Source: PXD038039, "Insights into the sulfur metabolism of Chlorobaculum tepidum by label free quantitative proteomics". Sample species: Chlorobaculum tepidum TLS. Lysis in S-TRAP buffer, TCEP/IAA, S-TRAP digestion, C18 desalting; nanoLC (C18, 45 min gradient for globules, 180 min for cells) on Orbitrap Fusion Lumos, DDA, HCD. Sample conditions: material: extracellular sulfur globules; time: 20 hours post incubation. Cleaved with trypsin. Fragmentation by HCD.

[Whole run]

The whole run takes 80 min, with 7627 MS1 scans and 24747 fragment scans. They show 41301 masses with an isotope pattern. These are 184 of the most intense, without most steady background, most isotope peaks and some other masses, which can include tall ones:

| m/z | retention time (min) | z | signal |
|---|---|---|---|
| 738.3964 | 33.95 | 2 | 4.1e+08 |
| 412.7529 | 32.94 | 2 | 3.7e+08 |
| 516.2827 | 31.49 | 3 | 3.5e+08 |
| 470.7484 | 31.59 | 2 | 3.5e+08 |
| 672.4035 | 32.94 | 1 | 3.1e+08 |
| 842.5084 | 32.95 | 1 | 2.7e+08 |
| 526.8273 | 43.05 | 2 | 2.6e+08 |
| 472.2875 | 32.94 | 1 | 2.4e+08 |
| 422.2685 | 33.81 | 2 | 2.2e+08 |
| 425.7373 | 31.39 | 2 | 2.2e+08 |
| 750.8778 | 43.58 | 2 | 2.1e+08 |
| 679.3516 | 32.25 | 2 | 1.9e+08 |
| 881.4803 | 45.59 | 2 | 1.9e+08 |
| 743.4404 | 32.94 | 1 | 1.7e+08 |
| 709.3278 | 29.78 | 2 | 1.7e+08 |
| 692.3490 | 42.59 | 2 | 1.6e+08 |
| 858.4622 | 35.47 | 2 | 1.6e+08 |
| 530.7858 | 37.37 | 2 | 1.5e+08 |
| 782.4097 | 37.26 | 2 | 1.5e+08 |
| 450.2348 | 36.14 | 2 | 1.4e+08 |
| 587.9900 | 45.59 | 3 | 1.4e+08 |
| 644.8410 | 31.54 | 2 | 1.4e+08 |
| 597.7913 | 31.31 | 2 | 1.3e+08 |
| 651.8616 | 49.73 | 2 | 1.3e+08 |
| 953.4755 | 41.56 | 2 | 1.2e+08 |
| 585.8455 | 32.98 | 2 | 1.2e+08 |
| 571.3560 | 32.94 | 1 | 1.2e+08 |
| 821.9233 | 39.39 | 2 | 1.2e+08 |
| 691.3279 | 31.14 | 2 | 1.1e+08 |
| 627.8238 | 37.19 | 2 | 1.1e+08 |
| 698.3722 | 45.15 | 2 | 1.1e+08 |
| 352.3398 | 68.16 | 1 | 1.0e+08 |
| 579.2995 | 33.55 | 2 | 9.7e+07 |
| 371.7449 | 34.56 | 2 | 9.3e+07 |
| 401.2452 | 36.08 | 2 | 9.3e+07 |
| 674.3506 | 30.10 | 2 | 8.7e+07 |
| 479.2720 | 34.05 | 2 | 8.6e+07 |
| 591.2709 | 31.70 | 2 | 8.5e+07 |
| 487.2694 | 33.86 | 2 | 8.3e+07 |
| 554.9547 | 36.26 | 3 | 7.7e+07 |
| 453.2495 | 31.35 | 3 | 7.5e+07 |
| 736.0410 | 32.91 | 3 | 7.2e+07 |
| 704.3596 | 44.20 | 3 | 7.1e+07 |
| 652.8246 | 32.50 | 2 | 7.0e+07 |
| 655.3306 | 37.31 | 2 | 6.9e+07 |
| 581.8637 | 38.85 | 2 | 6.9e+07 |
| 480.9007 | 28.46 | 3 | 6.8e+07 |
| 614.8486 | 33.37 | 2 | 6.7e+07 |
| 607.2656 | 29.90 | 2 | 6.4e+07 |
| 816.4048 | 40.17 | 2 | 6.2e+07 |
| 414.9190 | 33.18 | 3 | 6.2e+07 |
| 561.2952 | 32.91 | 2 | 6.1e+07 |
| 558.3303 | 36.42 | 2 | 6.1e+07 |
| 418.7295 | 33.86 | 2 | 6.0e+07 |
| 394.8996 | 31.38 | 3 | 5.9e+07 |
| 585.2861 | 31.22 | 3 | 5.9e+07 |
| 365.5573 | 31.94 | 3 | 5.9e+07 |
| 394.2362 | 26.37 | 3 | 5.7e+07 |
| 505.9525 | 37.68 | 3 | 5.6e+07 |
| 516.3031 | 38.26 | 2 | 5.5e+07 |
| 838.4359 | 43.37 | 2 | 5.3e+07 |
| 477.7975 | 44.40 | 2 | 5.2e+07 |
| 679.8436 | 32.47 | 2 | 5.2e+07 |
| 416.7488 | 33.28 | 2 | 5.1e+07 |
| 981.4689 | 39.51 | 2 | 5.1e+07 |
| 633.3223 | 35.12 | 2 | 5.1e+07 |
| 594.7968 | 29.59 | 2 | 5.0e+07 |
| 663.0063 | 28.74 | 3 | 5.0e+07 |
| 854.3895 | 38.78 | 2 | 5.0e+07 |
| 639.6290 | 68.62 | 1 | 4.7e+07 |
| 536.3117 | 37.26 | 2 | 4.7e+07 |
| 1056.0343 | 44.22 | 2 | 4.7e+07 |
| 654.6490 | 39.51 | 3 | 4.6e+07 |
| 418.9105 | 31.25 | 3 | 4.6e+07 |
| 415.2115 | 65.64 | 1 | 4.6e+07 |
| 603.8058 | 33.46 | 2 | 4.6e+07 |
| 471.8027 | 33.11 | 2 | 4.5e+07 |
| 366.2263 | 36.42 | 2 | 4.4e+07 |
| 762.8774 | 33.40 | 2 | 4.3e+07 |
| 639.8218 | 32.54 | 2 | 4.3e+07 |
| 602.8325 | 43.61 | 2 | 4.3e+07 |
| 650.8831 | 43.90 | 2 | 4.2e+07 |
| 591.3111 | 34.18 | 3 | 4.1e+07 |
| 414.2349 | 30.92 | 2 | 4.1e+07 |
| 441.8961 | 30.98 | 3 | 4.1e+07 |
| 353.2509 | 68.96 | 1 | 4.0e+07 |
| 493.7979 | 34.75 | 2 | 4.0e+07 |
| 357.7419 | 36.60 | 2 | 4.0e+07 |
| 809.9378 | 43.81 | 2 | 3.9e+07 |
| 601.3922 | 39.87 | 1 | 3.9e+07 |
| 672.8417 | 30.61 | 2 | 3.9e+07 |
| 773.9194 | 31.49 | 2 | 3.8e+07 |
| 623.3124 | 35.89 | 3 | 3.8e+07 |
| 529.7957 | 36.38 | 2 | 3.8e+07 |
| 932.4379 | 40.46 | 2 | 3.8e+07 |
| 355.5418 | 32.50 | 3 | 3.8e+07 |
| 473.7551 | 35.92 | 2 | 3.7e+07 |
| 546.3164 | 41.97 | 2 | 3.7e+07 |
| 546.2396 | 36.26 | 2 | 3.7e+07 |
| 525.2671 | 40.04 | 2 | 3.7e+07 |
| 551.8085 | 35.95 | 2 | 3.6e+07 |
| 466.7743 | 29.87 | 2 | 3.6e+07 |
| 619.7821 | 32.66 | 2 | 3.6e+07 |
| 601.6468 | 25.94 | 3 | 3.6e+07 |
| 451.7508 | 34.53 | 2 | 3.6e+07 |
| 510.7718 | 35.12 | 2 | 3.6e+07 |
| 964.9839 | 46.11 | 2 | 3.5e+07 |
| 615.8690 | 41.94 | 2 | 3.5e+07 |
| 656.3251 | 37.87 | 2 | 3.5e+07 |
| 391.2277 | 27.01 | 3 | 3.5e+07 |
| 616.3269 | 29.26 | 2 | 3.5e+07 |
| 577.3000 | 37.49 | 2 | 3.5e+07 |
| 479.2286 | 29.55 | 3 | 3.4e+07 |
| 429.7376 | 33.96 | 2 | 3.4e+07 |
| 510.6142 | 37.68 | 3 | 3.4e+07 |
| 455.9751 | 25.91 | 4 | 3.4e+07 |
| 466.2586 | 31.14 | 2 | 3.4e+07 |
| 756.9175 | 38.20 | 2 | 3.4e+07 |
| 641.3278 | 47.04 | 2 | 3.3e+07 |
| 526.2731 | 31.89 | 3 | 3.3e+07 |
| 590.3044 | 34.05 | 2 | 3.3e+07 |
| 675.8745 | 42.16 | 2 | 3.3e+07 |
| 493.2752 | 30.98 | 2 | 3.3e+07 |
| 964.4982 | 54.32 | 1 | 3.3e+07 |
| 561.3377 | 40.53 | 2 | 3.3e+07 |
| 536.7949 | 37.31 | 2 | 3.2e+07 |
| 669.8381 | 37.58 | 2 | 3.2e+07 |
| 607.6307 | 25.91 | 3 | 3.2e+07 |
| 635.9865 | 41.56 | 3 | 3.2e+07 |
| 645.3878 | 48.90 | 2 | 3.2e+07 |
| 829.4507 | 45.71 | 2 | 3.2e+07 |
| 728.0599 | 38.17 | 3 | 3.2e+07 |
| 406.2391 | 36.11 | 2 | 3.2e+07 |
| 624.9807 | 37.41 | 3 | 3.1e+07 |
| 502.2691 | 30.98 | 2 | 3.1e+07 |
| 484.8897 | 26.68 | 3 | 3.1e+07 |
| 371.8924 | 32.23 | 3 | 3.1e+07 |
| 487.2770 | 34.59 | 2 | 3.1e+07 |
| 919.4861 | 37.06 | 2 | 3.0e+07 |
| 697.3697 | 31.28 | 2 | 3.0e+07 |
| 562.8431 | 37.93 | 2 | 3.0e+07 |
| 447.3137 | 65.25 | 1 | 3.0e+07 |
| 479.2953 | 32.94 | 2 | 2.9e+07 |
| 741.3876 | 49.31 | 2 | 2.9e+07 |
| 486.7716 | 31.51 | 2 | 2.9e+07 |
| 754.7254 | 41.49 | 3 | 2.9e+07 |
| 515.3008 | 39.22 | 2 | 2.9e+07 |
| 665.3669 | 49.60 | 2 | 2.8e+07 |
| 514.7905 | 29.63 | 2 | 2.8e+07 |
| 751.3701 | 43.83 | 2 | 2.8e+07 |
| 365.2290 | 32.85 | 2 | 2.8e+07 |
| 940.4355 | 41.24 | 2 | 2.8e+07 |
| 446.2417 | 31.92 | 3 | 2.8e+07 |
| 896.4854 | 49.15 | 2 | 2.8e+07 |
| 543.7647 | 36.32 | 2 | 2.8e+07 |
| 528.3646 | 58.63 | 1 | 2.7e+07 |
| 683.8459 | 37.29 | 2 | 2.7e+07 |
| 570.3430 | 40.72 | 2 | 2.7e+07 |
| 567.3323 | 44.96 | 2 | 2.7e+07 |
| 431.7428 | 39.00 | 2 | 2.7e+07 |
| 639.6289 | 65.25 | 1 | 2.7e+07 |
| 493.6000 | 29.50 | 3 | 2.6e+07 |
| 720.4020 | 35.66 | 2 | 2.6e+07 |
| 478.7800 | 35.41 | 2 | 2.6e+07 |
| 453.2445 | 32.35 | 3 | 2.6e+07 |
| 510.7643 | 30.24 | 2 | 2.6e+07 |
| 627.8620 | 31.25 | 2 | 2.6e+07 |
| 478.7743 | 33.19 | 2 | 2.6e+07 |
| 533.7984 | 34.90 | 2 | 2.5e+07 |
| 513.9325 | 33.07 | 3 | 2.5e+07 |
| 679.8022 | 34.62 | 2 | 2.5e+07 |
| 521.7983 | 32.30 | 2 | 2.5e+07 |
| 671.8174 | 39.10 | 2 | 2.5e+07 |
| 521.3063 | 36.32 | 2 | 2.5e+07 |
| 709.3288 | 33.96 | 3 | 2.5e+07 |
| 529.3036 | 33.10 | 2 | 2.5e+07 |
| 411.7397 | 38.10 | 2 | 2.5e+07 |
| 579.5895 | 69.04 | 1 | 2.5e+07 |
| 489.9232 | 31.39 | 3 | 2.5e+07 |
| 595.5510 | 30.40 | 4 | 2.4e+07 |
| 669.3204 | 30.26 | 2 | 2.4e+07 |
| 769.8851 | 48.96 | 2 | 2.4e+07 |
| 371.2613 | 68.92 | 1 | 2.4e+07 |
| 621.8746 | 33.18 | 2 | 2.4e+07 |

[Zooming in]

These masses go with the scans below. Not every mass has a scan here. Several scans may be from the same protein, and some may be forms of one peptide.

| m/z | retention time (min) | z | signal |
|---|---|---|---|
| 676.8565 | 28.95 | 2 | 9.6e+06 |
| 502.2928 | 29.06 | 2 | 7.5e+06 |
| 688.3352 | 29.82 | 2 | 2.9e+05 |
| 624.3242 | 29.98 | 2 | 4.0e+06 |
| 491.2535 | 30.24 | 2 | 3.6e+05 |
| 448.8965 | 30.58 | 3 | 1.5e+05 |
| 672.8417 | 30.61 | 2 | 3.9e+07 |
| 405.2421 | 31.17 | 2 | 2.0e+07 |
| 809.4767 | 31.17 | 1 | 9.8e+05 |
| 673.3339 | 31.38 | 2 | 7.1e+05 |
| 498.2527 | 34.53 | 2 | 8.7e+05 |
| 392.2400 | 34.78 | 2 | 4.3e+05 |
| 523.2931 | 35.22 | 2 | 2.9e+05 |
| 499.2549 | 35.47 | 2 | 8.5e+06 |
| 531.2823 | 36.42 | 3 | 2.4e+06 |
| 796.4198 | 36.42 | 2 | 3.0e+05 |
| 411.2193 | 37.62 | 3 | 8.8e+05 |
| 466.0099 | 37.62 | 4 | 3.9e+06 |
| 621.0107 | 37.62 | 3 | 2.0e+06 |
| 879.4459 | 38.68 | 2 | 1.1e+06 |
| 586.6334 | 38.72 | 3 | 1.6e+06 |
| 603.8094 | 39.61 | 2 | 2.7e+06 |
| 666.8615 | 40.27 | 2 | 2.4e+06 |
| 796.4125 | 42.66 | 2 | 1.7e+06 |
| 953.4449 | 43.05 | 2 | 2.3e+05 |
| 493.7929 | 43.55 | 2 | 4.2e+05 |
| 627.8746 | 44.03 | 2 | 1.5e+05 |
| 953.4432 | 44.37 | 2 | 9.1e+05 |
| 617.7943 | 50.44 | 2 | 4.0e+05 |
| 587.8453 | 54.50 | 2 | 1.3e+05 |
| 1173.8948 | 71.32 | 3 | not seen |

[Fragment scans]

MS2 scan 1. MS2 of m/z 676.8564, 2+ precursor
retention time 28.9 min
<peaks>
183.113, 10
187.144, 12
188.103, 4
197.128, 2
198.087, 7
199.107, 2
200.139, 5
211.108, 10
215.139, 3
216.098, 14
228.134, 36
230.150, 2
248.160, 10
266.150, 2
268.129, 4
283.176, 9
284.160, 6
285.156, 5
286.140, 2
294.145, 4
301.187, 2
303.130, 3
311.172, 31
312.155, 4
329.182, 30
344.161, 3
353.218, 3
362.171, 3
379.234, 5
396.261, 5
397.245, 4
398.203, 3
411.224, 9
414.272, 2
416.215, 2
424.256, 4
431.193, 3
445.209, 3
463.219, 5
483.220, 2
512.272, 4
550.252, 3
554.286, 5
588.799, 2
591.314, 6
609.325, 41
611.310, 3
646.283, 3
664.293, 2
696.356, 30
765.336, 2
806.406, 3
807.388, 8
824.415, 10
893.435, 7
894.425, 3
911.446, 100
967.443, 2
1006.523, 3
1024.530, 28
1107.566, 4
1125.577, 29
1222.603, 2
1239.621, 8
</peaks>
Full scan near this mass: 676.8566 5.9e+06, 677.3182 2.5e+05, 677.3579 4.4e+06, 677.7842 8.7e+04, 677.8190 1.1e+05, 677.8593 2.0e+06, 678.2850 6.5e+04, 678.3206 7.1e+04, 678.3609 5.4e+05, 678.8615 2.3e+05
Best hit: INTISQSPTYTK
Probability: 0.99
Competing matches: nothing close
From: Enoyl-[acyl-carrier-protein] reductase [NADH] (fabI, Q8KFH6)
Fragment matches: y2+ 248.160, y3+ 411.224, y4+ 512.272, y5+ 609.325, y6+ 696.356, y7+ 824.415, y8+ 911.446, y9+ 1024.530, y10+ 1125.577, y11+ 1239.621, b2+ 228.134, b3+ 329.182, y2-H2O+ 230.150, y5-H2O+ 591.314, y7-H2O+ 806.406, y7-NH3+ 807.388, y8-H2O+ 893.435, y8-NH3+ 894.425, y9-H2O+ 1006.523, y10-H2O+ 1107.566, y10-H2O++ 554.286, y11-NH3+ 1222.603, y11-H2O++ 611.310, b2-NH3+ 211.108, b3-H2O+ 311.172, b3-NH3+ 312.155, b4-H2O+ 424.256, a2+ 200.139, a3+ 301.187, internal-TI-CO 187.144, internal-NT-CO 188.103, internal-TI-H2O 197.128, internal-NT-H2O 198.087, internal-PT 199.107, internal-TI 215.139, internal-NT 216.098, internal-SPT-H2O 268.129, internal-SPT 286.140, internal-SQS 303.130, internal-PTY-H2O 344.161, internal-PTY 362.171, internal-NTIS 416.215, internal-PTYT 463.219

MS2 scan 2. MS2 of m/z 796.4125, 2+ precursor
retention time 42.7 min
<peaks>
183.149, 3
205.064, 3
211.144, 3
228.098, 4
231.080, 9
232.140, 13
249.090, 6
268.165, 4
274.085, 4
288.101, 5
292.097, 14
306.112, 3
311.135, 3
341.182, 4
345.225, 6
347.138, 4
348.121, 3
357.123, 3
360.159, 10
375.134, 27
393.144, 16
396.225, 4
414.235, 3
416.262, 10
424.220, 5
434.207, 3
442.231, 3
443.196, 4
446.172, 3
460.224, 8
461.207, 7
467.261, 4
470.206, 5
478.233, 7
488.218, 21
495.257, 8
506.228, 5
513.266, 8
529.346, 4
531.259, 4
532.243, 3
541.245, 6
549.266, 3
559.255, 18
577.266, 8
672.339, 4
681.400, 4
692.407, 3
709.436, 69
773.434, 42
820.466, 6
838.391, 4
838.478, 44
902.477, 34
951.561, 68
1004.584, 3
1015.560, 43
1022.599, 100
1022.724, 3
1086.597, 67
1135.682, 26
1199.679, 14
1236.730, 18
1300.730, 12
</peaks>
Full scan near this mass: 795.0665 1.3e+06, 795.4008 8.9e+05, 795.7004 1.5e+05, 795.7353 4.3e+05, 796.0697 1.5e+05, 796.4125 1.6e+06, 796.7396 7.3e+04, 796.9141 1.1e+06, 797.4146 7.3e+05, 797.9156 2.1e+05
Best hit: SGM(ox)TLAIEPM(ox)IALGR
Probability: 0.99
Competing matches: nothing close
From: Methionine aminopeptidase (map, Q8KAJ2)
Fragment matches: y2+ 232.140, y3+ 345.225, y4+ 416.262, y5+ 529.346, y7+ 773.434, y8+ 902.477, y9+ 1015.560, y10+ 1086.597, y11+ 1199.679, y12+ 1300.730, b3+ 292.097, b4+ 393.144, b5+ 506.228, b6+ 577.266, y7-CH4SO+ 709.436, y8-CH4SO+ 838.478, y9-CH4SO+ 951.561, y10-CH4SO+ 1022.599, y11-CH4SO+ 1135.682, y12-CH4SO+ 1236.730, b3-CH4SO+ 228.098, b3-H2O+ 274.085, b4-H2O+ 375.134, b5-CH4SO+ 442.231, b5-H2O+ 488.218, b6-CH4SO+ 513.266, b6-H2O+ 559.255, b7-H2O+ 672.339, a5+ 478.233, a6+ 549.266, internal-GM(ox) 205.064, internal-M(ox)T-H2O 231.080, internal-M(ox)T 249.090, internal-GM(ox)T-H2O 288.101, internal-GM(ox)T 306.112

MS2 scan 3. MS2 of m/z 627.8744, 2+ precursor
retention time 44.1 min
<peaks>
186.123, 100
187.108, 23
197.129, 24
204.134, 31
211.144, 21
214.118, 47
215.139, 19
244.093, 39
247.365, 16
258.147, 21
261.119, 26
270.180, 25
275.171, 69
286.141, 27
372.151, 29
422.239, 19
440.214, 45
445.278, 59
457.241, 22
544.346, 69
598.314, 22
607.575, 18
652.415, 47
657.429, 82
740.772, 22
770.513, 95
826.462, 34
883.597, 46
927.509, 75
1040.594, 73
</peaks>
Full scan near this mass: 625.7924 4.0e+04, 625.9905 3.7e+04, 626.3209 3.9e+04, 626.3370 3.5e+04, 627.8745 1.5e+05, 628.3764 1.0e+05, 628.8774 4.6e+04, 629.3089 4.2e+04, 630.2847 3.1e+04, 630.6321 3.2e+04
Best hit: AGDQLLIVGIAGK
Probability: 0.99
Competing matches: nothing close
From: ABC transporter permease (CT1103, Q8KDE9)
Fragment matches: y2+ 204.134, y3+ 275.171, y5+ 445.278, y6+ 544.346, y7+ 657.429, y8+ 770.513, y9+ 883.597, b3+ 244.093, b4+ 372.151, b6+ 598.314, y2-H2O+ 186.123, y2-NH3+ 187.108, y3-NH3+ 258.147, internal-IVG 270.180

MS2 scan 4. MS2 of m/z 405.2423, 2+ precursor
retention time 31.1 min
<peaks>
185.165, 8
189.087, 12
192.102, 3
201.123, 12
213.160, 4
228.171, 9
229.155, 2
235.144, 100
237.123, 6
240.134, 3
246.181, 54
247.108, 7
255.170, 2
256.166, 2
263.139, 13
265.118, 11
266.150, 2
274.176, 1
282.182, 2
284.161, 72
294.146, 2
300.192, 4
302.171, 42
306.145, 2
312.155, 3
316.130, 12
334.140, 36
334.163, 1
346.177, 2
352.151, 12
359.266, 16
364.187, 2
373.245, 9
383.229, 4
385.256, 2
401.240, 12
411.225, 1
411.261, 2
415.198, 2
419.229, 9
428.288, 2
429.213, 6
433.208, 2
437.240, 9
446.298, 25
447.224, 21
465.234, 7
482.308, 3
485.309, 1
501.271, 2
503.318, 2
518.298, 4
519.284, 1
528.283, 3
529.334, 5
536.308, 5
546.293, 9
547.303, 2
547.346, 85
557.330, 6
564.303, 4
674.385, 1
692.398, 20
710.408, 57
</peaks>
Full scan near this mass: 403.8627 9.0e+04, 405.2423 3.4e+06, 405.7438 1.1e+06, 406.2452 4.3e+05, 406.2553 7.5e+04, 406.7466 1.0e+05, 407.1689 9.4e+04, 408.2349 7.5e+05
Best hit: VYTSLVK
Probability: 0.99
Competing matches: nothing close
From: Serine protease (CT1447, Q8KCH4)
Fragment matches: y2+ 246.181, y3+ 359.266, y4+ 446.298, y5+ 547.346, y5++ 274.176, y6+ 710.408, b2+ 263.139, b3+ 364.187, b5+ 564.303, y2-H2O+ 228.171, y2-NH3+ 229.155, y4-H2O+ 428.288, y5-H2O+ 529.334, y6-H2O+ 692.398, b3-H2O+ 346.177, b4-H2O+ 433.208, b5-H2O+ 546.293, a2+ 235.144, a5+ 536.308, internal-LV-CO 185.165, internal-TS 189.087, internal-SL 201.123, internal-LV 213.160, internal-YT-CO 237.123, internal-YT-H2O 247.108, internal-YT 265.118, internal-SLV-H2O 282.182, internal-TSL-H2O 284.161, internal-SLV 300.192, internal-TSL 302.171, internal-YTS-H2O 334.140, internal-YTS 352.151, internal-TSLV 401.240, internal-YTSL 465.234

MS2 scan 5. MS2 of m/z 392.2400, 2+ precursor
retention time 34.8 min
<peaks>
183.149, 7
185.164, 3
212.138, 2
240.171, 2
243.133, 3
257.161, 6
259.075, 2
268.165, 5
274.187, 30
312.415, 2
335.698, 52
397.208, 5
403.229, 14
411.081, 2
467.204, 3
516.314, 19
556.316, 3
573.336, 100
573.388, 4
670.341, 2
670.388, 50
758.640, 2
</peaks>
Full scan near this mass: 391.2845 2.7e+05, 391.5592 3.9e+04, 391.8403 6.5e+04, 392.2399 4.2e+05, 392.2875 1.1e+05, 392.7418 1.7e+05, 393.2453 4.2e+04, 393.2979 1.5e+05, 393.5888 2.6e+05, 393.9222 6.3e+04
Best hit: IPGIEVR
Probability: 0.99
Competing matches: nothing close
From: Cobalt chelatase CbiK, putative (CT0389, Q8KFD8)
Fragment matches: y2+ 274.187, y3+ 403.229, y4+ 516.314, y5+ 573.336, y6+ 670.388, y6++ 335.698, b3+ 268.165, y2-NH3+ 257.161, a2+ 183.149, a3+ 240.171, internal-IE 243.133, internal-PGIE 397.208

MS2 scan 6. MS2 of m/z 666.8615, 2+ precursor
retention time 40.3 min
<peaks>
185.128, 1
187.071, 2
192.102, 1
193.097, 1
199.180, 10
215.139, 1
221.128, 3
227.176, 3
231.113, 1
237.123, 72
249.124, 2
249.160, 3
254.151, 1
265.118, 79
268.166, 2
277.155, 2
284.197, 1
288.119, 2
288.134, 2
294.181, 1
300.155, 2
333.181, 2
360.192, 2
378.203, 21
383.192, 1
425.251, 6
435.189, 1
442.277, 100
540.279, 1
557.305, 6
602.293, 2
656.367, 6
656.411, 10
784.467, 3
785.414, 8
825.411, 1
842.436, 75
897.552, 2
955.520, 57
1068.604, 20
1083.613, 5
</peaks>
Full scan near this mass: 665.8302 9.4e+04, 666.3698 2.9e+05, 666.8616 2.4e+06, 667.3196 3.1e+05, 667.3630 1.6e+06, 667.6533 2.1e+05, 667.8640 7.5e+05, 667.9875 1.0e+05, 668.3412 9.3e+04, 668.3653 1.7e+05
Best hit: TYIIGEVDPAVR
Probability: 0.99
Competing matches: nothing close
From: Methionine aminopeptidase (map, Q8KAJ2)
Fragment matches: y4+ 442.277, y5+ 557.305, y6+ 656.367, y7+ 785.414, y8+ 842.436, y9+ 955.520, y10+ 1068.604, b2+ 265.118, b3+ 378.203, y4-NH3+ 425.251, y5-NH3+ 540.279, y8-NH3+ 825.411, b3-H2O+ 360.192, a2+ 237.123, internal-GE 187.071, internal-II-CO 199.180, internal-II 227.176, internal-YI-CO 249.160, internal-PAV 268.166, internal-YI 277.155, internal-IIG 284.197, internal-IGE 300.155, internal-VDPA 383.192
Another precursor seems to contribute: FTGELQPGITLR/2 at m/z 666.37, with b2+ 249.124, b4+ 435.189, y6+ 656.411, y7+ 784.467, y8+ 897.552, y10+ 1083.613

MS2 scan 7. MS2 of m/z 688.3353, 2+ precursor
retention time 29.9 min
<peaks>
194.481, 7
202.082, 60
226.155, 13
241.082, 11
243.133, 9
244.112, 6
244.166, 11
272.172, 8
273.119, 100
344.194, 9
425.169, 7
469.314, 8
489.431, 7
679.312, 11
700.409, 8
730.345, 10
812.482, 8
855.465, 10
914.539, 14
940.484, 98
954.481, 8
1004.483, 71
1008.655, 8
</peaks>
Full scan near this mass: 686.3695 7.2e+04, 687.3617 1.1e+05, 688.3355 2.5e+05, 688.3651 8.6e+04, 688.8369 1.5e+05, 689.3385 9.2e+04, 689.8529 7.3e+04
Best hit: SNAVPLDASAM(ox)QR
Probability: 0.90
Competing matches: nothing close
From: Alcohol dehydrogenase, iron-containing (CT0951, Q8KDU3)
Fragment matches: y6+ 679.312, y9+ 1004.483, b2+ 202.082, b3+ 273.119, y7-CH4SO+ 730.345, y9-CH4SO+ 940.484

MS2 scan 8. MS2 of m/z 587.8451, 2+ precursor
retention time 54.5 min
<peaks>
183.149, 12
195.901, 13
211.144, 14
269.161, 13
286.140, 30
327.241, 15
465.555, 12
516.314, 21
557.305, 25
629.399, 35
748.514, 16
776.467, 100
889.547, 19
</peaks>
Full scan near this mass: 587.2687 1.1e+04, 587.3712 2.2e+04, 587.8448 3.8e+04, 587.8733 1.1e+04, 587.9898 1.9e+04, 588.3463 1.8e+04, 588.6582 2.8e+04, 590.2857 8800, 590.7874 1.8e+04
Best hit: GDLLFLLVER
Probability: 0.90
Competing matches: nothing close
From: Serine protease (CT1447, Q8KCH4)
Fragment matches: y4+ 516.314, y5+ 629.399, y6+ 776.467, y7+ 889.547, b3+ 286.140

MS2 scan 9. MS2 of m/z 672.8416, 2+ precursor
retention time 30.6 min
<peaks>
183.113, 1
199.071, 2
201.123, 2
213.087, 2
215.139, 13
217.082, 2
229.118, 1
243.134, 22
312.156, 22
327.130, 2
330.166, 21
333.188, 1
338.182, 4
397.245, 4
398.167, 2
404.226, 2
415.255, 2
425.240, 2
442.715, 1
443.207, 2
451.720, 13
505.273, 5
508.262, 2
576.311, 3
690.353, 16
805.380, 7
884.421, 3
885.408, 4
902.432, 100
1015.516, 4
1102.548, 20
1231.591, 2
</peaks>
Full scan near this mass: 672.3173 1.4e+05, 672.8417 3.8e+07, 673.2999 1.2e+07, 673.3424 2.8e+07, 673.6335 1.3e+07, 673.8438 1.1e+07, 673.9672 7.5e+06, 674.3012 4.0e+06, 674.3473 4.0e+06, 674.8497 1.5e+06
Best hit: LESLPDNATASAR
Probability: 0.99
Competing matches: nothing close
From: Serine protease (CT1447, Q8KCH4)
Fragment matches: y3+ 333.188, y4+ 404.226, y5+ 505.273, y6+ 576.311, y7+ 690.353, y8+ 805.380, y9+ 902.432, y9++ 451.720, y10+ 1015.516, y10++ 508.262, y11+ 1102.548, y12+ 1231.591, b2+ 243.134, b3+ 330.166, y9-H2O+ 884.421, y9-NH3+ 885.408, y9-H2O++ 442.715, y9-NH3++ 443.207, b3-H2O+ 312.156, b4-H2O+ 425.240, a2+ 215.139, internal-SL-H2O 183.113, internal-ES-H2O 199.071, internal-SL 201.123, internal-PD 213.087, internal-ES 217.082, internal-PDN 327.130, internal-PDNA 398.167

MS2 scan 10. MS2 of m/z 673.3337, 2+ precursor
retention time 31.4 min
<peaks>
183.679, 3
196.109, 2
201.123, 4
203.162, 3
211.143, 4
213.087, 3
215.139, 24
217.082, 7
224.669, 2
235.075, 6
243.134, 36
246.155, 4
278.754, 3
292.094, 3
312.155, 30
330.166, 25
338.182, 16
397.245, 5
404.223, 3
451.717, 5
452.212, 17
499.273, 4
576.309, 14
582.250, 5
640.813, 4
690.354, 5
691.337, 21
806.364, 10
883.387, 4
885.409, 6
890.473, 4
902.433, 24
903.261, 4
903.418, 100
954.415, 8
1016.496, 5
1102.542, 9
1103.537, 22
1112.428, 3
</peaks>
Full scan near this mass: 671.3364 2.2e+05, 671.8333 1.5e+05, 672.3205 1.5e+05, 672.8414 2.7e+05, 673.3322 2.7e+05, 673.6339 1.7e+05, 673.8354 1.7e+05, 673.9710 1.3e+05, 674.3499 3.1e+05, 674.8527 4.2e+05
Compared with scan 9, this peptide measures about 0.98 Da heavier. Shared peaks include that scan's b2+, b3+, y4+ and y6+. Shifted by that mass, divided by the ion's charge: scan 9's y7+ to 691.337, y8+ to 806.364, y9+ to 903.418, y9++ to 452.212, y10+ to 1016.496.
Best hit: LESLPDN(deam)ATASAR
Probability: 0.98
Competing matches: nothing close
From: Serine protease (CT1447, Q8KCH4)
Fragment matches: y2+ 246.155, y4+ 404.223, y6+ 576.309, y7+ 691.337, y8+ 806.364, y9+ 903.418, y9++ 452.212, y10+ 1016.496, y11+ 1103.537, b2+ 243.134, b3+ 330.166, y9-H2O+ 885.409, b3-H2O+ 312.155, a2+ 215.139, internal-SL 201.123, internal-LP 211.143, internal-PD 213.087, internal-ES 217.082

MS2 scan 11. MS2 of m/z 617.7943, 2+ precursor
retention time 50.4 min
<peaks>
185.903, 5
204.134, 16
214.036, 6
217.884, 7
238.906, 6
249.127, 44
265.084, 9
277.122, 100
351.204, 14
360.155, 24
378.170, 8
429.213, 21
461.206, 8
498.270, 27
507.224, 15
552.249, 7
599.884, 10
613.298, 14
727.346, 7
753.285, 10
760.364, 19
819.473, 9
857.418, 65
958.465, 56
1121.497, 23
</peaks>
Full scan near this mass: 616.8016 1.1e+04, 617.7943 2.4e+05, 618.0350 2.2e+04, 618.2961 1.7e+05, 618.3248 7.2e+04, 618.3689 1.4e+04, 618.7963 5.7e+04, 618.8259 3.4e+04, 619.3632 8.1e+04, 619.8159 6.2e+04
Best hit: IM(diox)TPFDFFGK
Probability: 0.90
Competing matches: nothing close
From: Serine protease (CT1447, Q8KCH4)
Fragment matches: y2+ 204.134, y3+ 351.204, y4+ 498.270, y5+ 613.298, y6+ 760.364, y7+ 857.418, y7++ 429.213, y8+ 958.465, y9+ 1121.497, b2+ 277.122, b3+ 378.170, y9-H2O++ 552.249, b3-H2O+ 360.155, a2+ 249.127, internal-M(diox)T 265.084, internal-TPFD 461.206, internal-PFDF 507.224

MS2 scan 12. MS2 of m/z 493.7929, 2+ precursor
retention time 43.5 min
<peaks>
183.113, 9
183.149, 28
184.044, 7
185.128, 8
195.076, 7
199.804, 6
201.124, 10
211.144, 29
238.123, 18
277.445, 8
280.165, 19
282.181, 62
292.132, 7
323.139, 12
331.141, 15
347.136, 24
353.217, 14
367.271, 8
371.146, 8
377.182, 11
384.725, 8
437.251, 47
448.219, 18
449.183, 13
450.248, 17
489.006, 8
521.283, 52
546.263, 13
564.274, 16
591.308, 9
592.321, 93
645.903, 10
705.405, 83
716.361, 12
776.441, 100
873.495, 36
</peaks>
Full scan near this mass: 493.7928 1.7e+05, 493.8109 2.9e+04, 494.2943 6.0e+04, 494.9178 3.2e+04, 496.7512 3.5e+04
Best hit: LPALAAAFGR
Probability: 0.99
Competing matches: nothing close
From: Alcohol dehydrogenase, iron-containing (CT0951, Q8KDU3)
Fragment matches: y4+ 450.248, y5+ 521.283, y6+ 592.321, y7+ 705.405, y8+ 776.441, y9+ 873.495, y9++ 437.251, b2+ 211.144, b3+ 282.181, a2+ 183.149, internal-AL 185.128, internal-PALA 353.217

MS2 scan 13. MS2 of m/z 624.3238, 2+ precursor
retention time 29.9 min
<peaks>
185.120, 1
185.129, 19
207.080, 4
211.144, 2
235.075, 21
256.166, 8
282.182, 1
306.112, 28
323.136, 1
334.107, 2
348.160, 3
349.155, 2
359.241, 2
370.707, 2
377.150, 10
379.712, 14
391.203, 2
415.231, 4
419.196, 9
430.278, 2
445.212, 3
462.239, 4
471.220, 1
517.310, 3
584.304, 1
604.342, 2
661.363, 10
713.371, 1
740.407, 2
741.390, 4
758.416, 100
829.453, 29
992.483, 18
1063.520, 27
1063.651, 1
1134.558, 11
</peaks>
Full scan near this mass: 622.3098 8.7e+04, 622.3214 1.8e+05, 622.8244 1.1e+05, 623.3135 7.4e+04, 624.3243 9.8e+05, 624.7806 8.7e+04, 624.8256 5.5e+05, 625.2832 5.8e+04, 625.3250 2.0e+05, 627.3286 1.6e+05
Best hit: IAAM(diox)APGSSAAIR
Probability: 0.90
Competing matches: nothing close
From: Serine protease (CT1447, Q8KCH4)
Fragment matches: y3+ 359.241, y4+ 430.278, y5+ 517.310, y6+ 604.342, y7+ 661.363, y8+ 758.416, y8++ 379.712, y9+ 829.453, y9++ 415.231, y10+ 992.483, y11+ 1063.520, y12+ 1134.558, b2+ 185.129, b3+ 256.166, b4+ 419.196, y8-H2O+ 740.407, y8-NH3+ 741.390, y8-H2O++ 370.707, a4+ 391.203, internal-AM(diox)-CO 207.080, internal-AM(diox) 235.075, internal-AAM(diox) 306.112, internal-AAM(diox)A 377.150, internal-PGSSAA 471.220

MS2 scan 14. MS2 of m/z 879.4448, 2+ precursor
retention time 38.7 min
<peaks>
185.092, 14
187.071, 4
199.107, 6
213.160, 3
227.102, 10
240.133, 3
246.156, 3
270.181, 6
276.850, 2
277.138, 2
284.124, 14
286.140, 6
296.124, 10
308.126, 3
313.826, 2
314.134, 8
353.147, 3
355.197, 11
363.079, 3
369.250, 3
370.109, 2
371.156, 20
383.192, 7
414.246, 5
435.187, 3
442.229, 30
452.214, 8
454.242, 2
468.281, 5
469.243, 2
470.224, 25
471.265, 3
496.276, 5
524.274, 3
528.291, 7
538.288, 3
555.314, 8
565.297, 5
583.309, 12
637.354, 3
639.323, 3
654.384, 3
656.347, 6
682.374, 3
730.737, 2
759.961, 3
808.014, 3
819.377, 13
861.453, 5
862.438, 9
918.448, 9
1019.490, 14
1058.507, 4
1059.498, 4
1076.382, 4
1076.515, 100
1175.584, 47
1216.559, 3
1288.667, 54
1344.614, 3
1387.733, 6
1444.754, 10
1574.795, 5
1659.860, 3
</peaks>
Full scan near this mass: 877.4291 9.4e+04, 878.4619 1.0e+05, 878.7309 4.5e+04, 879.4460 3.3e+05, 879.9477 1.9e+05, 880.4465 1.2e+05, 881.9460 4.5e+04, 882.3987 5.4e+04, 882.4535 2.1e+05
Best hit: SPEGVLVGTVM(diox)QGGPAAR
Probability: 0.90
Competing matches: nothing close
From: Serine protease (CT1447, Q8KCH4)
Fragment matches: y2+ 246.156, y4+ 414.246, y5+ 471.265, y6+ 528.291, y7+ 656.347, y8+ 819.377, y9+ 918.448, y10+ 1019.490, y11+ 1076.515, y12+ 1175.584, y13+ 1288.667, y14+ 1387.733, y15+ 1444.754, b2+ 185.092, b3+ 314.134, b4+ 371.156, b5+ 470.224, b6+ 583.309, b7+ 682.374, y5-NH3+ 454.242, y7-NH3+ 639.323, y11-H2O+ 1058.507, b3-H2O+ 296.124, b4-H2O+ 353.147, b5-H2O+ 452.214, b6-H2O+ 565.297, a3+ 286.140, a5+ 442.229, a6+ 555.314, a7+ 654.384, internal-EG 187.071, internal-PE-CO 199.107, internal-VL 213.160, internal-PE 227.102, internal-PAA 240.133, internal-GVL 270.181, internal-PEG 284.124, internal-GVLV 369.250, internal-PEGV 383.192, internal-PEGVL 496.276

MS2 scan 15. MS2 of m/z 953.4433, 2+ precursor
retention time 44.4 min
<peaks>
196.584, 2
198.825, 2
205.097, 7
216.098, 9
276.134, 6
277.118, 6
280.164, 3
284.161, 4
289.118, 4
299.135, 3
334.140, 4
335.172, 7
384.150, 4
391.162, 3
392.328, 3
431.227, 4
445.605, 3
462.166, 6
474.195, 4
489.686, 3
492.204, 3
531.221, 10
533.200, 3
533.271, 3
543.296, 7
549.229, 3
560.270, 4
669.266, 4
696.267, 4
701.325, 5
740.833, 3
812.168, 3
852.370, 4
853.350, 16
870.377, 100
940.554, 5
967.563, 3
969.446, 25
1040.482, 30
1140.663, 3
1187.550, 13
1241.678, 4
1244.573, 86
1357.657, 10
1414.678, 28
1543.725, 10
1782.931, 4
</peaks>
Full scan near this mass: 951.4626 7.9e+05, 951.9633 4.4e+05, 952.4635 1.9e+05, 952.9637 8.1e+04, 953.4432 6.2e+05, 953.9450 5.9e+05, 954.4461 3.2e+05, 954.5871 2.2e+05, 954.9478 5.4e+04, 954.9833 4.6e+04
Best hit: TGGFEGIGFAVPSNM(diox)AYR
Probability: 0.85
Competing matches: nothing close
From: Serine protease (CT1447, Q8KCH4)
Fragment matches: y7+ 870.377, y8+ 969.446, y9+ 1040.482, y10+ 1187.550, y11+ 1244.573, y12+ 1357.657, y13+ 1414.678, y14+ 1543.725, b3+ 216.098, b5+ 492.204, b6+ 549.229, y5-NH3+ 669.266, y7-H2O+ 852.370, y7-NH3+ 853.350, b5-H2O+ 474.195, b6-H2O+ 531.221, b8-H2O+ 701.325, internal-GF 205.097, internal-GFA 276.134, internal-FE 277.118, internal-VPS 284.161, internal-PSN 299.135, internal-GFE 334.140, internal-GGFE 391.162, internal-PSNM(diox) 462.166, internal-PSNM(diox)A 533.200, internal-PSNM(diox)AY 696.267

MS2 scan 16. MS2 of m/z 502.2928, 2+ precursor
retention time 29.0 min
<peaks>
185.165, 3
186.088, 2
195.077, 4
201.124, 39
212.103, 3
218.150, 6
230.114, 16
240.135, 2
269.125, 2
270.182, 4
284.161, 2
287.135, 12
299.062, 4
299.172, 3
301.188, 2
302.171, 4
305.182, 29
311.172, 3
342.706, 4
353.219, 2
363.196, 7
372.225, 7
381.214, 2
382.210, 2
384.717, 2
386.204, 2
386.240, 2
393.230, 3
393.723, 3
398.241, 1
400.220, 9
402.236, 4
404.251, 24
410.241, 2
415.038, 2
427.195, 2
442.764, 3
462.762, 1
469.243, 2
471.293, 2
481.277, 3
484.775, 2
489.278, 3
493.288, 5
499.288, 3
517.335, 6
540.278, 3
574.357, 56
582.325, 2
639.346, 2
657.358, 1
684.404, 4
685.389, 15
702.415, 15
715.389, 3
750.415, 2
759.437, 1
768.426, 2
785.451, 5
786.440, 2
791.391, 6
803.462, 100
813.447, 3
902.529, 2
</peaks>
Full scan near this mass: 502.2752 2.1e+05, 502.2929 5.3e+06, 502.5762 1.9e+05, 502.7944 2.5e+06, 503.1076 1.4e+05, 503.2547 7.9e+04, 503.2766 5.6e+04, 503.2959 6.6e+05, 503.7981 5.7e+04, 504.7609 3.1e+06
Best hit: TVTQGIVSAK
Probability: 0.99
Competing matches: nothing close
From: Serine protease (CT1447, Q8KCH4)
Fragment matches: y2+ 218.150, y3+ 305.182, y4+ 404.251, y5+ 517.335, y6+ 574.357, y7+ 702.415, y8+ 803.462, y8++ 402.236, y9+ 902.529, b2+ 201.124, b3+ 302.171, b8+ 786.440, y4-H2O+ 386.240, y7-H2O+ 684.404, y7-NH3+ 685.389, y7-H2O++ 342.706, y8-H2O+ 785.451, y8-H2O++ 393.230, y8-NH3++ 393.723, y9-H2O++ 442.764, b3-H2O+ 284.161, b5-H2O+ 469.243, b6-H2O+ 582.325, b8-H2O+ 768.426, p-H2O++ 493.288, internal-QG 186.088, internal-TQ-H2O 212.103, internal-TQ 230.114, internal-TQG-H2O 269.125, internal-GIV 270.182, internal-TQG 287.135, internal-QGI 299.172, internal-VTQG 386.204, internal-QGIV 398.241, internal-TQGI 400.220

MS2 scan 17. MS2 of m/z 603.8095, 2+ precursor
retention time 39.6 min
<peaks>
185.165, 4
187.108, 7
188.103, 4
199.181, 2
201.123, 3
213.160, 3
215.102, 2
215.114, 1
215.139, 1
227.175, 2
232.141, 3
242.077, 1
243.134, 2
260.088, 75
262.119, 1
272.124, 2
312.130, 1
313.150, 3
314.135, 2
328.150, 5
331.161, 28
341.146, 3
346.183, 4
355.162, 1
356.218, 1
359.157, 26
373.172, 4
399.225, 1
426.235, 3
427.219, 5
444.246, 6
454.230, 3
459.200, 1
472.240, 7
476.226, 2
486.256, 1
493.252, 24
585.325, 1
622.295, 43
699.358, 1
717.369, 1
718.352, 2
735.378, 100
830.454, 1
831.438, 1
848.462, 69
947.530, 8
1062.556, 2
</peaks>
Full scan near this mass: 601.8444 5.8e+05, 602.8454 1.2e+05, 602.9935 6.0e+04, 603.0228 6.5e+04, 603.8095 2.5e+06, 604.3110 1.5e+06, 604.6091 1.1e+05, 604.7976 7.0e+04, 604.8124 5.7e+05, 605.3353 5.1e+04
Best hit: SGDVILEFNGR
Probability: 0.99
Competing matches: nothing close
From: Serine protease (CT1447, Q8KCH4)
Fragment matches: y2+ 232.141, y3+ 346.183, y4+ 493.252, y5+ 622.295, y6+ 735.378, y7+ 848.462, y8+ 947.530, y9+ 1062.556, b3+ 260.088, b4+ 359.157, b5+ 472.240, b6+ 585.325, y2-NH3+ 215.114, y4-NH3+ 476.226, y6-H2O+ 717.369, y6-NH3+ 718.352, y7-H2O+ 830.454, y7-NH3+ 831.438, b3-H2O+ 242.077, b4-H2O+ 341.146, b5-H2O+ 454.230, a4+ 331.161, a5+ 444.246, internal-VI-CO 185.165, internal-DV-CO 187.108, internal-IL-CO 199.181, internal-VI 213.160, internal-DV 215.102, internal-LE-CO 215.139, internal-IL 227.175, internal-LE 243.134, internal-FN 262.119, internal-GDV 272.124, internal-ILE 356.218

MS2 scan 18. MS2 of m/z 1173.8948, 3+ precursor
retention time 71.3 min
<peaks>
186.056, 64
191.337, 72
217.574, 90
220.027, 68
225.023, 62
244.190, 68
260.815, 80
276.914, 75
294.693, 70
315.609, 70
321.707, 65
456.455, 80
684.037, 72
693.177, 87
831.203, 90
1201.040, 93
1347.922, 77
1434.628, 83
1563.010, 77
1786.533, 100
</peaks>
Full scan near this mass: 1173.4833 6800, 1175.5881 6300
Best hit: unassigned

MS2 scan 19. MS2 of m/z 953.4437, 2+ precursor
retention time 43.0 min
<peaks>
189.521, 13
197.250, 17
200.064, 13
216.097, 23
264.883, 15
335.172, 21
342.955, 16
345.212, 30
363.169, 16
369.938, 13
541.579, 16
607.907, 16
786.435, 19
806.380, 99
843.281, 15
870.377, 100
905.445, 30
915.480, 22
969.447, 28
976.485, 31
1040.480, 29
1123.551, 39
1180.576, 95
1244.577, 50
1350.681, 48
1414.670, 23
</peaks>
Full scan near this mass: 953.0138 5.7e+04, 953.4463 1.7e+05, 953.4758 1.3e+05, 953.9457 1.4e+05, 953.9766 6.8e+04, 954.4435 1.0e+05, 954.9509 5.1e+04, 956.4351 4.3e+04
Best hit: TGGFEGIGFAVP(ox)SNM(ox)AYR
Probability: 0.35
Competing matches: nothing close
From: Serine protease (CT1447, Q8KCH4), if the peptide is right
Fragment matches: y7+ 870.377, y8+ 969.447, y9+ 1040.480, y11+ 1244.577, y13+ 1414.670, b3+ 216.097, b4+ 363.169, y7-CH4SO+ 806.380, y8-CH4SO+ 905.445, y9-CH4SO+ 976.485, y10-CH4SO+ 1123.551, y11-CH4SO+ 1180.576, y13-CH4SO+ 1350.681, a4+ 335.172

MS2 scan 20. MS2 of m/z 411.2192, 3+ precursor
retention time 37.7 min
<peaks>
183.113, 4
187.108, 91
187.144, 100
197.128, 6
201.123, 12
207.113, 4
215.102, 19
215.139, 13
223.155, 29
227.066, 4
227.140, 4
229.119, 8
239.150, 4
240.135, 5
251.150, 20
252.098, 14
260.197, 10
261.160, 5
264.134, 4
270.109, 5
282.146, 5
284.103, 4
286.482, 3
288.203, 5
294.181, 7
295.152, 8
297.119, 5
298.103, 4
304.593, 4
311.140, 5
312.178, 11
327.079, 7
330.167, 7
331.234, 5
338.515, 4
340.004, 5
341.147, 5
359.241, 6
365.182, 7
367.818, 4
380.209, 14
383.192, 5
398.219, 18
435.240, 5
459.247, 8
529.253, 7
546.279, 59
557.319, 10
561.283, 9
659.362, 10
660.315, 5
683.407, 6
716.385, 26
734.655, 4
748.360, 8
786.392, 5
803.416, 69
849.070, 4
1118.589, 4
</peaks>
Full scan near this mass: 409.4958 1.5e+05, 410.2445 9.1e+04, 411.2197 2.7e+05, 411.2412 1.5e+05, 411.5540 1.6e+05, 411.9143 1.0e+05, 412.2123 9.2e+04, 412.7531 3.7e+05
Best hit: TLDVSGISFHR
Probability: 0.99
Competing matches: nothing close
From: Enoyl-[acyl-carrier-protein] reductase [NADH] (fabI, Q8KFH6)
Fragment matches: y2+ 312.178, y3+ 459.247, y4+ 546.279, y5+ 659.362, y6+ 716.385, y7+ 803.416, b2+ 215.139, b3+ 330.167, y2-NH3+ 295.152, y4-NH3+ 529.253, y7-NH3+ 786.392, b2-H2O+ 197.128, a2+ 187.144, internal-IS-H2O 183.113, internal-VS 187.108, internal-IS 201.123, internal-DV 215.102, internal-LD 229.119

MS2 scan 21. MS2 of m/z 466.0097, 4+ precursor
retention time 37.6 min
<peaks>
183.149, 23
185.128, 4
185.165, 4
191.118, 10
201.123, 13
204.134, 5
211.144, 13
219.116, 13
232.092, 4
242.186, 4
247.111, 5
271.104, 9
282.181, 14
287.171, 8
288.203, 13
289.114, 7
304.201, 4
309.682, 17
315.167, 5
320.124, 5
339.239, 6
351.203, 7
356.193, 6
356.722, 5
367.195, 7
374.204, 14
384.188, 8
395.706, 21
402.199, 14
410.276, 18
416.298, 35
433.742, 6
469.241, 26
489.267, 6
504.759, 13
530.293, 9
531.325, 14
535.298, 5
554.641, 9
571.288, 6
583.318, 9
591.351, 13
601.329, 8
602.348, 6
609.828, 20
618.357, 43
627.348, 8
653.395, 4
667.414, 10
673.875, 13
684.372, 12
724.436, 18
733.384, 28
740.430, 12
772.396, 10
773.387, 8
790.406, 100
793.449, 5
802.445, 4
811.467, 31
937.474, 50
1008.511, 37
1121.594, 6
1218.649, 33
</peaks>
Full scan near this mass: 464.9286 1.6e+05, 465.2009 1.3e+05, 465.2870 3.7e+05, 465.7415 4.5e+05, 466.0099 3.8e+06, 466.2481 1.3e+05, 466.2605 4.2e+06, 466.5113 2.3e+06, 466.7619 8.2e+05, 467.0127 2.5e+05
Best hit: ISGSGLKPIAFGDSDKLR
Probability: 0.99
Competing matches: nothing close
From: Serine protease (CT1447, Q8KCH4)
Fragment matches: y2+ 288.203, y3+ 416.298, y4+ 531.325, y5+ 618.357, y5++ 309.682, y6+ 733.384, y6++ 367.195, y7+ 790.406, y7++ 395.706, y8+ 937.474, y8++ 469.241, y9+ 1008.511, y9++ 504.759, y10+ 1121.594, y11+ 1218.649, y11++ 609.828, y12++ 673.875, y15++ 802.445, y15+++ 535.298, y17+++ 583.318, b2+ 201.123, b5+ 402.199, b8+ 740.430, y5-NH3+ 601.329, y7-H2O+ 772.396, y7-NH3+ 773.387, b5-H2O+ 384.188, a5+ 374.204, internal-PI-CO 183.149, internal-IA 185.128, internal-PI 211.144, internal-SGS 232.092, internal-LK 242.186, internal-PIA 282.181, internal-SGSG 289.114, internal-GSGL 315.167, internal-FGD 320.124, internal-LKP 339.239, internal-KPIA 410.276

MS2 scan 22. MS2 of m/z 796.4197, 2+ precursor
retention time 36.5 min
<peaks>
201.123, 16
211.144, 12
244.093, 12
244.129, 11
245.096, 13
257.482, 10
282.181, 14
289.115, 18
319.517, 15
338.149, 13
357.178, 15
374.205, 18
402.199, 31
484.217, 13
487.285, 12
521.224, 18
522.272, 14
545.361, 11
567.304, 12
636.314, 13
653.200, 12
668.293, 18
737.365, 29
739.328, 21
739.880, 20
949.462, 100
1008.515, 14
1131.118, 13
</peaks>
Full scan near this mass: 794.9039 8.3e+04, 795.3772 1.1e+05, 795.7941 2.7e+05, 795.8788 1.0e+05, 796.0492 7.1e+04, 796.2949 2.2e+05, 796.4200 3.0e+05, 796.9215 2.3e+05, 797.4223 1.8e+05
Relative to scan 21, the neutral mass is about 269.18 Da lighter. The peaks in common include that scan's b2+ and b5+. Shifted by that mass: scan 21's y7+ to 521.224 (y5+ here), y8+ to 668.293 (y6+ here), y9+ to 739.328 (y7+ here), y11+ to 949.462 (y9+ here).
Best hit: ISGSGLKPIAFGDSDK
Probability: 0.90
Competing matches: nothing close
From: Serine protease (CT1447, Q8KCH4)
Fragment matches: y5+ 521.224, y6+ 668.293, y7+ 739.328, y9+ 949.462, y15++ 739.880, b2+ 201.123, b5+ 402.199, y2-H2O+ 244.129, a5+ 374.205, internal-PI 211.144, internal-PIA 282.181, internal-SGSG 289.115

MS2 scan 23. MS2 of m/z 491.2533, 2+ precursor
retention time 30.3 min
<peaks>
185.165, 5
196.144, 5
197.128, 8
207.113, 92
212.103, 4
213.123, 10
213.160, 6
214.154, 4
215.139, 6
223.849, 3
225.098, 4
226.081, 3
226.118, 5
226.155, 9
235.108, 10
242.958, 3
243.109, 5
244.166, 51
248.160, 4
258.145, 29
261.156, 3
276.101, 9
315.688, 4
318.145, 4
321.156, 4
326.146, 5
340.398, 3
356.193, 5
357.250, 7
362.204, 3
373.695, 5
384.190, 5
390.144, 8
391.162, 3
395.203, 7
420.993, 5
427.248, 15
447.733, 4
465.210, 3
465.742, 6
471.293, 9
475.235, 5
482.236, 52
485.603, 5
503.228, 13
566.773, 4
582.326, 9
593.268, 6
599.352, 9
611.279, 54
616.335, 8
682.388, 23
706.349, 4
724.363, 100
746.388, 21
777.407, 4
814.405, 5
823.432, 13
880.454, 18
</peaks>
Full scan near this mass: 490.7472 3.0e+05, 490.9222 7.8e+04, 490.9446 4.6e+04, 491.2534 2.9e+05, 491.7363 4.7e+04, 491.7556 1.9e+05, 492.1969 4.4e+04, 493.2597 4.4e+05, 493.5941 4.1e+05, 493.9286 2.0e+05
Best hit: TGVLESGYR
Probability: 0.99
Competing matches: nothing close
From: HIT family protein (CT0058, Q8KGB0)
Fragment matches: y3+ 395.203, y4+ 482.236, y5+ 611.279, y6+ 724.363, y7+ 823.432, y8+ 880.454, b3+ 258.145, y2-NH3+ 321.156, y4-NH3+ 465.210, y5-H2O+ 593.268, y6-H2O+ 706.349
Another precursor seems to contribute: SFM(ox)QNLPK/2 at m/z 490.75, with b2+ 235.108, y2+ 244.166, y3+ 357.250, y4+ 471.293, y5+ 599.352, y6+ 746.388

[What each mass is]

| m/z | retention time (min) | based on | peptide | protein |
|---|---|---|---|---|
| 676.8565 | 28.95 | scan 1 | INTISQSPTYTK | fabI |
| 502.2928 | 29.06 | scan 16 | TVTQGIVSAK | Serine protease (Q8KCH4) |
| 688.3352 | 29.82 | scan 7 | SNAVPLDASAM(ox)QR | Alcohol dehydrogenase, iron-containing (Q8KDU3) |
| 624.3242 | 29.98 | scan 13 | IAAM(diox)APGSSAAIR | Serine protease (Q8KCH4) |
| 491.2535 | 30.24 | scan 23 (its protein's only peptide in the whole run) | TGVLESGYR | HIT family protein (Q8KGB0) (rests on one peptide) |
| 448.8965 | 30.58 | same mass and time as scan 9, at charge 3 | LESLPDNATASAR | Serine protease (Q8KCH4) |
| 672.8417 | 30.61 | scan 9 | LESLPDNATASAR | Serine protease (Q8KCH4) |
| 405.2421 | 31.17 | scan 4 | VYTSLVK | Serine protease (Q8KCH4) |
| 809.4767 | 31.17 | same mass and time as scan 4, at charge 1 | VYTSLVK | Serine protease (Q8KCH4) |
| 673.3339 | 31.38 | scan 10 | LESLPDN(deam)ATASAR | Serine protease (Q8KCH4) |
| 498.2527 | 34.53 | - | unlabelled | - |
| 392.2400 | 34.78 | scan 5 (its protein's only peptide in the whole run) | IPGIEVR | Cobalt chelatase CbiK, putative (Q8KFD8) (rests on one peptide) |
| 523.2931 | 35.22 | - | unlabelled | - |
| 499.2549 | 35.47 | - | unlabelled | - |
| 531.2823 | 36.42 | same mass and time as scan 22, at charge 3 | ISGSGLKPIAFGDSDK | Serine protease (Q8KCH4) |
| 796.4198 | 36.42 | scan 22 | ISGSGLKPIAFGDSDK | Serine protease (Q8KCH4) |
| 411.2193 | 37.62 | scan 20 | TLDVSGISFHR | fabI |
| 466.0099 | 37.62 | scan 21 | ISGSGLKPIAFGDSDKLR | Serine protease (Q8KCH4) |
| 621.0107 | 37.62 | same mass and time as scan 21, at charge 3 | ISGSGLKPIAFGDSDKLR | Serine protease (Q8KCH4) |
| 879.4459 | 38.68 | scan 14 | SPEGVLVGTVM(diox)QGGPAAR | Serine protease (Q8KCH4) |
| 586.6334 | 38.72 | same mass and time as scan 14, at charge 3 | SPEGVLVGTVM(diox)QGGPAAR | Serine protease (Q8KCH4) |
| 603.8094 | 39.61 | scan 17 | SGDVILEFNGR | Serine protease (Q8KCH4) |
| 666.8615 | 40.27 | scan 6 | TYIIGEVDPAVR | map |
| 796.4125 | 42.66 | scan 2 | SGM(ox)TLAIEPM(ox)IALGR | map |
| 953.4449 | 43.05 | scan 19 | TGGFEGIGFAVP(ox)SNM(ox)AYR (only a guess) | Serine protease (Q8KCH4), if the peptide is right |
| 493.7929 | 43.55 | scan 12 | LPALAAAFGR | Alcohol dehydrogenase, iron-containing (Q8KDU3) |
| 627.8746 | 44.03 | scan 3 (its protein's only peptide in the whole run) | AGDQLLIVGIAGK | ABC transporter permease (Q8KDE9) (rests on one peptide) |
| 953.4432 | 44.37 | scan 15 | TGGFEGIGFAVPSNM(diox)AYR | Serine protease (Q8KCH4) |
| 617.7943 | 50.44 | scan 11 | IM(diox)TPFDFFGK | Serine protease (Q8KCH4) |
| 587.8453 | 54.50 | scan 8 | GDLLFLLVER | Serine protease (Q8KCH4) |
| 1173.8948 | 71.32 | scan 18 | unlabelled | - |

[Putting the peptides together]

- Scans 1 and 20: 2 peptides of Enoyl-[acyl-carrier-protein] reductase [NADH] (fabI, Q8KFH6). These scans cover residues 122-132 and 192-203 of its 293 residues.
- Scans 2 and 6: 2 peptides of Methionine aminopeptidase (map, Q8KAJ2). These scans cover residues 118-129 and 203-217 of its 257 residues.
- Scans 4, 8, 9, 10, 11, 13, 14, 15, 16, 17, 21 and 22: 11 peptides of Serine protease (CT1447, Q8KCH4). These scans cover residues 94-103, 180-197, 216-225, 272-296, 324-341, 346-356, 368-380, 394-406 and 485-494 of its 505 residues. Scan 19 may belong here too.
- Scans 7 and 12: 2 peptides of Alcohol dehydrogenase, iron-containing (CT0951, Q8KDU3). These scans cover residues 14-23 and 365-377 of its 383 residues.